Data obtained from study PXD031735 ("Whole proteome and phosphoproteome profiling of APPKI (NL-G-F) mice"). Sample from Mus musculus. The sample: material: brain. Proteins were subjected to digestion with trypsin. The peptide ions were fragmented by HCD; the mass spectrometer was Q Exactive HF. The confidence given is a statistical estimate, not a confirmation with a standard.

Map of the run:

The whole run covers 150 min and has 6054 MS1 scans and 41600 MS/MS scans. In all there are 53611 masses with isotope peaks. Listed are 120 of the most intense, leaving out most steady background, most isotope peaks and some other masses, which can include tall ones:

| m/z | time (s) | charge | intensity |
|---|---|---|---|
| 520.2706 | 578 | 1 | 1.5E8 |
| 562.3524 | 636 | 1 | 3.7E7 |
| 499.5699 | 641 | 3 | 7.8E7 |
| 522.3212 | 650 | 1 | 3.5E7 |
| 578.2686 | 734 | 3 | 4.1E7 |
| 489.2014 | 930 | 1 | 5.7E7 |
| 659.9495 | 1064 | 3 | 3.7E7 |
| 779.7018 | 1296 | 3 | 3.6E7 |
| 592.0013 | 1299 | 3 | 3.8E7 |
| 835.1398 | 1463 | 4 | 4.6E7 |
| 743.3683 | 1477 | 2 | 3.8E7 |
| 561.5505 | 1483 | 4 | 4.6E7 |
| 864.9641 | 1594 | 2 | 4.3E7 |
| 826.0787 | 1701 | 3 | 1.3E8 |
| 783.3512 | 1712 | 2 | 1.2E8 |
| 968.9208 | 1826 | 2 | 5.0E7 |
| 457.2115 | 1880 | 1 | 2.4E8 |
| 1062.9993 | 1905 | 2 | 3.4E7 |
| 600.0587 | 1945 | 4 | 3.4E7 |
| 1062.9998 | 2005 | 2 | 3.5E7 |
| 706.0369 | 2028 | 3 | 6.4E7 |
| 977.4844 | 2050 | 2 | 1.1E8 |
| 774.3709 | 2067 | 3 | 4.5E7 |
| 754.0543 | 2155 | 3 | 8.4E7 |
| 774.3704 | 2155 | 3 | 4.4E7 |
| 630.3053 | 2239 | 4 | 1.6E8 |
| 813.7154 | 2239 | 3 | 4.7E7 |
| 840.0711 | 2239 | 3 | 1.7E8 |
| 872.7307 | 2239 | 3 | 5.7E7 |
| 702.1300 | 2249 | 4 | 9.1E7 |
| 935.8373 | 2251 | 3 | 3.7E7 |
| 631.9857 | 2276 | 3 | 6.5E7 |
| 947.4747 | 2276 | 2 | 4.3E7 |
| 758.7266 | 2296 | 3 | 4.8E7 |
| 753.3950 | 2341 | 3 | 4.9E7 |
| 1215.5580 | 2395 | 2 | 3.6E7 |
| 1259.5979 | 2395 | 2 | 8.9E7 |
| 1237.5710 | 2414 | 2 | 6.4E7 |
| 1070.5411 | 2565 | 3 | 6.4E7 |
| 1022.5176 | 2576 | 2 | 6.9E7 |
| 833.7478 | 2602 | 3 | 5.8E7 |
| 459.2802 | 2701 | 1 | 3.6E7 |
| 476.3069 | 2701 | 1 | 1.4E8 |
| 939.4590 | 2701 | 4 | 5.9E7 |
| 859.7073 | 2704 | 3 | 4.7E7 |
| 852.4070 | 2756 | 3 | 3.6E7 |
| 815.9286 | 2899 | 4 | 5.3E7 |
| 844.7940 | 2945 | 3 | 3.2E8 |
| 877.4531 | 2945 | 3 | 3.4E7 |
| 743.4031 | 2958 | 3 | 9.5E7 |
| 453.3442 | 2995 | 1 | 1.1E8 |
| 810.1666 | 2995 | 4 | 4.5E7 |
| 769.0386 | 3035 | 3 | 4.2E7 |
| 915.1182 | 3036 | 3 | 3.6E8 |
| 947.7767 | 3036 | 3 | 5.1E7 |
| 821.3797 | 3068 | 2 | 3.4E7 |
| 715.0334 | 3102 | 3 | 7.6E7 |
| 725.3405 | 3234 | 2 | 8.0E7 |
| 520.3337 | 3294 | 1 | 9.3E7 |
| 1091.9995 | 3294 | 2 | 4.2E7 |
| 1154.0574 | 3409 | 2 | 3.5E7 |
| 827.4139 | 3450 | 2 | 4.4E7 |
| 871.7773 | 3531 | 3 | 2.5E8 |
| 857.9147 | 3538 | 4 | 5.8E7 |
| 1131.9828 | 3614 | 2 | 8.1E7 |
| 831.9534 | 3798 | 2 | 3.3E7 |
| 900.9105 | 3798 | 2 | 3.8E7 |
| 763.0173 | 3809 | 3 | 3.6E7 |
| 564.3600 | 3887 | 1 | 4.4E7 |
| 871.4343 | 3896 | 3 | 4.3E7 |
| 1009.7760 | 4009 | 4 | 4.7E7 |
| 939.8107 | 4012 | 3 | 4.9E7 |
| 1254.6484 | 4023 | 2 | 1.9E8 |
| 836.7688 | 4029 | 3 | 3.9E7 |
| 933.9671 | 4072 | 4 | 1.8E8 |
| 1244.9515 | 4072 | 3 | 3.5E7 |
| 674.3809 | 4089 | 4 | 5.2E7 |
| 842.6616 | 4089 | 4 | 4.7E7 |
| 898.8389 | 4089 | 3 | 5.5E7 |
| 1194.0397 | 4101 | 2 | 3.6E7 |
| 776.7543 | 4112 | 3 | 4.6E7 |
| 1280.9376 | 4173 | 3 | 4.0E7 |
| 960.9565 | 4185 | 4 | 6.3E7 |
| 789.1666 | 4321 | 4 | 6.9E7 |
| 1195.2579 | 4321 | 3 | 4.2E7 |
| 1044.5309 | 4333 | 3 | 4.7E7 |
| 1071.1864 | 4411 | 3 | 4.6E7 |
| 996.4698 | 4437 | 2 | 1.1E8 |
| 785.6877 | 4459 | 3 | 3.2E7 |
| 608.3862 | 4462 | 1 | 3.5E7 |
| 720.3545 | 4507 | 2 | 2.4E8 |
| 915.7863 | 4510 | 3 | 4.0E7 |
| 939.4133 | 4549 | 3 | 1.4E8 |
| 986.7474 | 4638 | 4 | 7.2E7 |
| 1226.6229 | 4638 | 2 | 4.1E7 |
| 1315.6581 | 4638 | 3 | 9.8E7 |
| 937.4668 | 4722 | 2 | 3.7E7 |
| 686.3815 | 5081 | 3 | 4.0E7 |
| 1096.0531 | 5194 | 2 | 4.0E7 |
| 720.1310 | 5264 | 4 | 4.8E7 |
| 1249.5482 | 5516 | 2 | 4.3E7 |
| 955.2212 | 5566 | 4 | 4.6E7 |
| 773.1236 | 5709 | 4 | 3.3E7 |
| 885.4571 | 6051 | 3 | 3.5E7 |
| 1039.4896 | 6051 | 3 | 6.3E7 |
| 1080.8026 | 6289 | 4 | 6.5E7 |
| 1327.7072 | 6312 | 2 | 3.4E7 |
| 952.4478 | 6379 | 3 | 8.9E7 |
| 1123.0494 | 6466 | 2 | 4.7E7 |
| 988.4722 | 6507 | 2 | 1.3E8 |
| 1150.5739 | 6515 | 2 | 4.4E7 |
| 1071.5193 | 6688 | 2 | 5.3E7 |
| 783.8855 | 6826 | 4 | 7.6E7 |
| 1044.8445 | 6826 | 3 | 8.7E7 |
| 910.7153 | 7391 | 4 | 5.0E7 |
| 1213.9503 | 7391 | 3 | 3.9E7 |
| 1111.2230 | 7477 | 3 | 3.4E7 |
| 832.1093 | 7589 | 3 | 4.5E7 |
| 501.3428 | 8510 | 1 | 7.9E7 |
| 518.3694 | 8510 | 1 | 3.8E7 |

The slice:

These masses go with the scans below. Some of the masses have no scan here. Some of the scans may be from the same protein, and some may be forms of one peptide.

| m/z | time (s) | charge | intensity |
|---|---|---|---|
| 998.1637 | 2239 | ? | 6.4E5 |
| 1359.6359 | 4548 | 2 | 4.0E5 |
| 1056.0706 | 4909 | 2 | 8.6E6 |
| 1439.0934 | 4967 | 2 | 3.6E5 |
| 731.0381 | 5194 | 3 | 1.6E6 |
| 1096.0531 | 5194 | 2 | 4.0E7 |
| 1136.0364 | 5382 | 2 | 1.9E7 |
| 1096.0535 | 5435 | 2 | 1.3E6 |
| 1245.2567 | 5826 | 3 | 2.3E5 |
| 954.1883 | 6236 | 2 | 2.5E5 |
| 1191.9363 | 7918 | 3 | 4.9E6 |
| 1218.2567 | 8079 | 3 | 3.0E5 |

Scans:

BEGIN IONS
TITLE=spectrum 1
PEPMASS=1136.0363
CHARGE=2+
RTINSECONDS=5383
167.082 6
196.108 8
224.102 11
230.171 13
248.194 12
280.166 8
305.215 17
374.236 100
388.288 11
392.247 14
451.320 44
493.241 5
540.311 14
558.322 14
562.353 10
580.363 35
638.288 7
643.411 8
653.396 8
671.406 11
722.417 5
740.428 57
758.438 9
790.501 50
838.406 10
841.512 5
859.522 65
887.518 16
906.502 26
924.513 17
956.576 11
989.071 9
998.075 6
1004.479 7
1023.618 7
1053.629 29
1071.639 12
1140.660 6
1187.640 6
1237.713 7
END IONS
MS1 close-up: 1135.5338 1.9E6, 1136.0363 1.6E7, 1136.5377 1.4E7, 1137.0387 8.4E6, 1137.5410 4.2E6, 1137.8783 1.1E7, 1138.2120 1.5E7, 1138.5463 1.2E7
Suggested sequence: (+304.21)-S(+79.97)PSLS(+79.97)PS(+79.97)PPSPIEK(+304.21), probability 40%; else (+304.21)-S(+79.97)PSLS(+79.97)PSPPS(+79.97)PIEK(+304.21), probability 30%; else (+304.21)-SPS(+79.97)LS(+79.97)PSPPS(+79.97)PIEK(+304.21), probability 15%; else (+304.21)-SPS(+79.97)LS(+79.97)PS(+79.97)PPSPIEK(+304.21), probability 10%
Fragment assignments under the best match:
305.215	cleaved tag
451.320	y1+
558.322	b3-H3PO4+
562.353	y2-H2O+
580.363	y2+
638.288	b3-H2O+
671.406	b4-H3PO4+
790.501	y4+
838.406	b5-H3PO4+
859.522	y5-H2O+
956.576	y6-H2O+
1053.629	y7-H2O+
1071.639	y7+
1140.660	y8-H3PO4+
1237.713	y9-H3PO4+

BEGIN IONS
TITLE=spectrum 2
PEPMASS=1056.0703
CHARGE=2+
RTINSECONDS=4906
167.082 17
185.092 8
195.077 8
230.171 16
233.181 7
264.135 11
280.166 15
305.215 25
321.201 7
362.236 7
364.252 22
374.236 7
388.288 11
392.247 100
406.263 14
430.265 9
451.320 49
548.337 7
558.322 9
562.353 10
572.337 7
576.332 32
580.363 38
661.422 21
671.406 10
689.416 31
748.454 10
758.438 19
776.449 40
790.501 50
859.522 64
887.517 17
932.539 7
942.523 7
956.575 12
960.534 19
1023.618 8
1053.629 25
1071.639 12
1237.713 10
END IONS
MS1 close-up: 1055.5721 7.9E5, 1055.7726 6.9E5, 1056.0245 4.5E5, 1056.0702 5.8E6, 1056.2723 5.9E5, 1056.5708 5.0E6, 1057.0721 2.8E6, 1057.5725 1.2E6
Suggested sequence: (+304.21)-SPSLSPSPPS(+79.97)PIEK(+304.21), probability 98%
Fragment assignments:
167.082	int(PS-H2O)
185.092	int(PS)
305.215	cleaved tag
364.252	a1+
392.247	b1+
451.320	y1+
548.337	a3+
558.322	b3-H2O+
562.353	y2-H2O+
576.332	b3+
580.363	y2+
661.422	a4+
671.406	b4-H2O+
689.416	b4+
748.454	a5+
758.438	b5-H2O+
776.449	b5+
790.501	y4+
859.522	y5-H3PO4+
932.539	a7+
942.523	b7-H2O+
956.575	y6-H3PO4+
960.534	b7+
1053.629	y7-H3PO4+
1237.713	y9-H3PO4+

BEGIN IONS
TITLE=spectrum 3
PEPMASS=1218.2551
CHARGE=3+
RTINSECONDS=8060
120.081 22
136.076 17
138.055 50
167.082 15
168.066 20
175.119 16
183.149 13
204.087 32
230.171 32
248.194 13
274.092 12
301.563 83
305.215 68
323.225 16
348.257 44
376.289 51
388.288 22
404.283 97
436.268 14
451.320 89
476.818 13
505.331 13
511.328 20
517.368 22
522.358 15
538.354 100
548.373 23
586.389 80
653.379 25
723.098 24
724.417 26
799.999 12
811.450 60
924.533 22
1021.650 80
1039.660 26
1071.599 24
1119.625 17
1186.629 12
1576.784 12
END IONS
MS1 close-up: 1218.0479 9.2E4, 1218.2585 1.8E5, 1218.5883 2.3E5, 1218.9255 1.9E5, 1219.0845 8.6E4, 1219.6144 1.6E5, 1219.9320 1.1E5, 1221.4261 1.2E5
Suggested sequence: (+304.21)-VLS(+79.97)PLRS(+79.97)PPLLGSES(+79.97)PYEDFLSADSK(+304.21), probability 30%; else (+304.21)-VLS(+79.97)PLRSPPLLGS(+79.97)ES(+79.97)PYEDFLSADSK(+304.21), probability 30%; else (+304.21)-VLS(+79.97)PLRSPPLLGSES(+79.97)PY(+79.97)EDFLSADSK(+304.21), probability 20%; else (+304.21)-VLS(+79.97)PLRS(+79.97)PPLLGS(+79.97)ESPYEDFLSADSK(+304.21), probability 10%
Fragment assignments under the best match:
120.081	immonium F
136.076	immonium Y
305.215	cleaved tag
376.289	a1+
404.283	b1+
451.320	y1+
476.818	b6-H3PO4++
517.368	b2+
538.354	y2+
586.389	b3-H3PO4+
653.379	y3+
724.417	y4+
811.450	y5+
924.533	y6+
1071.599	y7+
1119.625	b7-H3PO4+
1186.629	y8+

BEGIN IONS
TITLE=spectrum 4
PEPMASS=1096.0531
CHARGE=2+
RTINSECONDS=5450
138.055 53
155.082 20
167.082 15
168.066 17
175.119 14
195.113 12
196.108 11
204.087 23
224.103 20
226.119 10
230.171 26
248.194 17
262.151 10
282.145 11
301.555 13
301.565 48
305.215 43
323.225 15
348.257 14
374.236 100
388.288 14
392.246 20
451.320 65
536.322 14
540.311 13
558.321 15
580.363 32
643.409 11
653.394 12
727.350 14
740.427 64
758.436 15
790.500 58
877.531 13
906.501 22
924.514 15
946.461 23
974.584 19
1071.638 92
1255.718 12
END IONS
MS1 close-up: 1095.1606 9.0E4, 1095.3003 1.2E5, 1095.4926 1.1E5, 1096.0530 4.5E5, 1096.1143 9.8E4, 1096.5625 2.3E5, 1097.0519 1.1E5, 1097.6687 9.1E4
Suggested sequence: (+304.21)-SPS(+79.97)LS(+79.97)PSPPSPIEK(+304.21), probability 25%; else (+304.21)-S(+79.97)PSLSPS(+79.97)PPSPIEK(+304.21), probability 20%; else (+304.21)-S(+79.97)PSLS(+79.97)PSPPSPIEK(+304.21), probability 20%; else (+304.21)-SPSLS(+79.97)PS(+79.97)PPSPIEK(+304.21), probability 15%
Fragment assignments under the best match:
282.145	int(PSP)
305.215	cleaved tag
392.246	b1+
451.320	y1+
536.322	y7++
558.321	b3-H3PO4+
580.363	y2+
790.500	y4+
877.531	y5+
974.584	y6+
1071.638	y7+
1255.718	y9+

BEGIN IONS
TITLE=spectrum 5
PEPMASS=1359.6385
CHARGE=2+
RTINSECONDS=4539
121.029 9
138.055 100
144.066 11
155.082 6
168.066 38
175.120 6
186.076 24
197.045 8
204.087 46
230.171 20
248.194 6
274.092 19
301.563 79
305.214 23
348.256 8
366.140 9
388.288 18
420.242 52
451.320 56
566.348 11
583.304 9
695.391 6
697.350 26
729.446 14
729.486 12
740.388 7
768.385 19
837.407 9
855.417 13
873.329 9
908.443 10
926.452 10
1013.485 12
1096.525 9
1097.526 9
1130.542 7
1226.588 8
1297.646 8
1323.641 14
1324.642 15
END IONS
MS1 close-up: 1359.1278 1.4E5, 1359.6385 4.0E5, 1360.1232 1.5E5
Suggested sequence: (+304.21)-DYNASASTIS(+79.97)PPSSMEEDK(+304.21) with an M+1 precursor, probability 70%; else (+304.21)-DYNASAST(+79.97)ISPPSSMEEDK(+304.21) with an M+1 precursor, probability 25%
Fragment assignments under the best match:
305.214	cleaved tag
420.242	b1+
451.320	y1+
566.348	y2+
583.304	b2+
695.391	y3+
697.350	b3+
740.388	a4+
768.385	b4+
837.407	b5-H2O+
855.417	b5+
908.443	b6-H2O+
926.452	b6+
1013.485	b7+
1096.525	b8-H2O+
1097.526	b8-H2O+ 13C
1226.588	y8+
1323.641	y9+
1324.642	y9+ 13C

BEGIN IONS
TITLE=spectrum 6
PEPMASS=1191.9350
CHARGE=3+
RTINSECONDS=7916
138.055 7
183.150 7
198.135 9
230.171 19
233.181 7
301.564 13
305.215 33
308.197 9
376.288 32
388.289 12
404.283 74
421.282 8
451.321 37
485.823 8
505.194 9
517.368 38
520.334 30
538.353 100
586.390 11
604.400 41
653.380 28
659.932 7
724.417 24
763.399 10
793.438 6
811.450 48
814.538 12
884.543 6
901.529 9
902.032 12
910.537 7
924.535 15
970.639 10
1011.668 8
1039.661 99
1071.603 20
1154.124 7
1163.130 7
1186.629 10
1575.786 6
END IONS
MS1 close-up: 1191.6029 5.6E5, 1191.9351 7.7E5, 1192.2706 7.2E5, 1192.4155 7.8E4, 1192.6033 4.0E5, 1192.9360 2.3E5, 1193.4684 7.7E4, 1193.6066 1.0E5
Suggested sequence: (+304.21)-VLSPLRS(+79.97)PPLLGSES(+79.97)PYEDFLSADSK(+304.21) with an M+1 precursor, probability 80%; else (+304.21)-VLSPLRS(+79.97)PPLLGS(+79.97)ESPYEDFLSADSK(+304.21) with an M+1 precursor, probability 15%
Fragment assignments under the best match:
305.215	cleaved tag
308.197	int(PPL)
376.288	a1+
404.283	b1+
421.282	int(PPLL)
451.321	y1+
485.823	b6++
505.194	int(PYED)
517.368	b2+
538.353	y2+
586.390	b3-H2O+
604.400	b3+
653.380	y3+
724.417	y4+
793.438	y5-H2O+
811.450	y5+
814.538	b5+
924.535	y6+
970.639	b6+
1039.661	b7-H3PO4+
1071.603	y7+
1186.629	y8+
1575.786	y11+

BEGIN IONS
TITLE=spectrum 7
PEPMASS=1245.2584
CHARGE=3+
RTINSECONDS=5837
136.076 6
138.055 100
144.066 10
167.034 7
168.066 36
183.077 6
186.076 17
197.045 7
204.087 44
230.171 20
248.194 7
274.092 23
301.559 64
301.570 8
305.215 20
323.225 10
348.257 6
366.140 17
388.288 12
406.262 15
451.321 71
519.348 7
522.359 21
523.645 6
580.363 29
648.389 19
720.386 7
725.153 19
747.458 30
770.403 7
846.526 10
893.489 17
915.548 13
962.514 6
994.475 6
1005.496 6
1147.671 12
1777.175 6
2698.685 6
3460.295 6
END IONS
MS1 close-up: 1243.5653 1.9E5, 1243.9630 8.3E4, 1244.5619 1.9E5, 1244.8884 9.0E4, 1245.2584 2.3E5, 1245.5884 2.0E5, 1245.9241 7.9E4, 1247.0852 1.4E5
Suggested sequence: (+304.21)-TLEVVS(+79.97)PSQSVTGSAGHTPYYQS(+79.97)PTDEK(+304.21), probability 70%; else (+304.21)-TLEVVSPSQSVTGSAGHT(+79.97)PYYQS(+79.97)PTDEK(+304.21), probability 5%
Fragment assignments under the best match:
136.076	immonium Y
305.215	cleaved tag
366.140	int(VVS(+79.97))
406.262	b1+
451.321	y1+
519.348	b2+
580.363	y2+
648.389	b3+
747.458	b4+
846.526	b5+
893.489	y5+
915.548	b6-H3PO4+
962.514	y6-H3PO4+

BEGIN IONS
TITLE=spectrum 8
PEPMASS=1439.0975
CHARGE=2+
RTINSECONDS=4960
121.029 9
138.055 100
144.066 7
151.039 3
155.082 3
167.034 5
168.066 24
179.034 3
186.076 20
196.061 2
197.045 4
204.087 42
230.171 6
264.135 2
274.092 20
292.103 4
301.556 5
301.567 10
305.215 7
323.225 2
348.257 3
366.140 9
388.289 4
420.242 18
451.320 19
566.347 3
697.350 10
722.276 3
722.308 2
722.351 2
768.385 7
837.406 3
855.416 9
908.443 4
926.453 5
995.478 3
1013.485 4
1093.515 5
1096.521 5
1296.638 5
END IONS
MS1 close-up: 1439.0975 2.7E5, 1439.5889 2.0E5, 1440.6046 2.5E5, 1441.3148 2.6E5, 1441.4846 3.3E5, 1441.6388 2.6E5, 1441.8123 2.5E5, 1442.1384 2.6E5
Suggested sequence: (+304.21)-DYNASASTIS(+79.97)PPS(+79.97)S(+79.97)MEEDK(+304.21), probability 55%; else (+304.21)-DYNASAST(+79.97)ISPPS(+79.97)S(+79.97)MEEDK(+304.21), probability 25%; else (+304.21)-DYNASAST(+79.97)IS(+79.97)PPSS(+79.97)MEEDK(+304.21), probability 5%; else (+304.21)-DYNASAST(+79.97)IS(+79.97)PPS(+79.97)SMEEDK(+304.21), probability 5%
Fragment assignments under the best match:
305.215	cleaved tag
420.242	b1+
451.320	y1+
566.347	y2+
697.350	b3+
768.385	b4+
837.406	b5-H2O+
855.416	b5+
908.443	b6-H2O+
926.453	b6+
995.478	b7-H2O+
1013.485	b7+
1096.521	b8-H2O+
1296.638	b10-H3PO4+

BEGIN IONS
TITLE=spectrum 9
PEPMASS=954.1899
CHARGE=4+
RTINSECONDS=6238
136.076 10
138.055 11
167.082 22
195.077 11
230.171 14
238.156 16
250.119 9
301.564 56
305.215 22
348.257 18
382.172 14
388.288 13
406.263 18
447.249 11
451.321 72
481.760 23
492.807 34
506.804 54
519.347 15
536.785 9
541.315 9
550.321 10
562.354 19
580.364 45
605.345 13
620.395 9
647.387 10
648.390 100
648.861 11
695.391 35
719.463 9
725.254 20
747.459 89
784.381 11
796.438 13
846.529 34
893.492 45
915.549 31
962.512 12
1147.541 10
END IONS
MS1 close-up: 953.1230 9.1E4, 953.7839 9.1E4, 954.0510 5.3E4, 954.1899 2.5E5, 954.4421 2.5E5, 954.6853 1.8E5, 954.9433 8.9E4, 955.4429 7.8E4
Suggested sequence: (+304.21)-TLEVVS(+79.97)PSQS(+79.97)VTGSAGHTPYYQS(+79.97)PTDEK(+304.21), probability 70%; else (+304.21)-TLEVVS(+79.97)PS(+79.97)QSVTGSAGHTPYYQS(+79.97)PTDEK(+304.21), probability 10%
Fragment assignments under the best match:
136.076	immonium Y
305.215	cleaved tag
406.263	b1+
447.249	y5++
451.321	y1+
481.760	y6-H3PO4++
519.347	b2+
562.354	y2-H2O+
580.364	y2+
620.395	a3+
648.390	b3+
695.391	y3+
719.463	a4+
747.459	b4+
796.438	y4+
846.529	b5+
893.492	y5+
915.549	b6-H3PO4+
962.512	y6-H3PO4+

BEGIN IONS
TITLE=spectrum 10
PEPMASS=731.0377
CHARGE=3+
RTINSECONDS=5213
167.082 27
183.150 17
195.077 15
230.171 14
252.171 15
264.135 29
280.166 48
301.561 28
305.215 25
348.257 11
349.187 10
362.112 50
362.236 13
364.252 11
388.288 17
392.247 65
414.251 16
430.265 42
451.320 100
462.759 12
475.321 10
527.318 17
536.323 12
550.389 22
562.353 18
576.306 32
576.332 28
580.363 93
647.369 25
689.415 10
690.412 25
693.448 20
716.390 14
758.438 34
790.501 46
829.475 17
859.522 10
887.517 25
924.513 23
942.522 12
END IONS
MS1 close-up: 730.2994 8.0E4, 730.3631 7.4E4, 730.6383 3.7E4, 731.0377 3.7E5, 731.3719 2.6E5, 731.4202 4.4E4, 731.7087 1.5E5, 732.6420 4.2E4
Against scan 2, the neutral mass is about 79.97 Da heavier. The peaks in common include that scan's b1+, b3+, b4+, y1+, y2+ and y4+.
Suggested sequence: (+304.21)-SPSLS(+79.97)PSPPS(+79.97)PIEK(+304.21), probability 90%; else (+304.21)-SPSLSPS(+79.97)PPS(+79.97)PIEK(+304.21), probability 10%
Fragment assignments under the best match:
305.215	cleaved tag
362.112	int(PPS(+79.97))
364.252	a1+
392.247	b1+
430.265	y5-H3PO4++
451.320	y1+
527.318	y7-H3PO4++
562.353	y2-H2O+
576.306	y7++
576.332	b3+
580.363	y2+
689.415	b4+
693.448	y3+
758.438	b5-H3PO4+
790.501	y4+
859.522	y5-H3PO4+
942.522	b7-H3PO4+

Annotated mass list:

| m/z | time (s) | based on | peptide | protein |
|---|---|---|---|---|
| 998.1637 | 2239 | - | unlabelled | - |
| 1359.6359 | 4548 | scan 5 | (+304.21)-DYNASASTIS(+79.97)PPSSMEEDK(+304.21) with an M+1 precursor (site uncertain) | Map1b |
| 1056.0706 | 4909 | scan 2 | (+304.21)-SPSLSPSPPS(+79.97)PIEK(+304.21) | Map1b |
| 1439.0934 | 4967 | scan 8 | (+304.21)-DYNASASTIS(+79.97)PPS(+79.97)S(+79.97)MEEDK(+304.21) (site uncertain) | Map1b |
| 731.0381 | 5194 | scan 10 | (+304.21)-SPSLS(+79.97)PSPPS(+79.97)PIEK(+304.21) (site uncertain) | Map1b |
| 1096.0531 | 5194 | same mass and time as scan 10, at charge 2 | (+304.21)-SPSLS(+79.97)PSPPS(+79.97)PIEK(+304.21) (site uncertain) | Map1b |
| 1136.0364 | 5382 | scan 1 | (+304.21)-S(+79.97)PSLS(+79.97)PS(+79.97)PPSPIEK(+304.21) (site uncertain) | Map1b |
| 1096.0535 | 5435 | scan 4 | (+304.21)-SPS(+79.97)LS(+79.97)PSPPSPIEK(+304.21) (site uncertain) | Map1b |
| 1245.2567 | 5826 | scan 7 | (+304.21)-TLEVVS(+79.97)PSQSVTGSAGHTPYYQS(+79.97)PTDEK(+304.21) (uncertain) | Map1b, if the peptide is right |
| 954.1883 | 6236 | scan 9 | (+304.21)-TLEVVS(+79.97)PSQS(+79.97)VTGSAGHTPYYQS(+79.97)PTDEK(+304.21) (site uncertain) | Map1b |
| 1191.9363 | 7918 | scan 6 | (+304.21)-VLSPLRS(+79.97)PPLLGSES(+79.97)PYEDFLSADSK(+304.21) with an M+1 precursor (site uncertain) | Map1b |
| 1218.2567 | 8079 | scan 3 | (+304.21)-VLS(+79.97)PLRS(+79.97)PPLLGSES(+79.97)PYEDFLSADSK(+304.21) (site uncertain) | Map1b |

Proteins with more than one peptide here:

- Scans 1, 2, 3, 4, 5, 6, 8, 9 and 10: 4 peptides of Microtubule-associated protein 1B (Map1b, P14873). These scans cover residues 1195-1213, 1251-1264, 1312-1339 and 1389-1414 of its 2464 residues. Scan 7 may belong here too.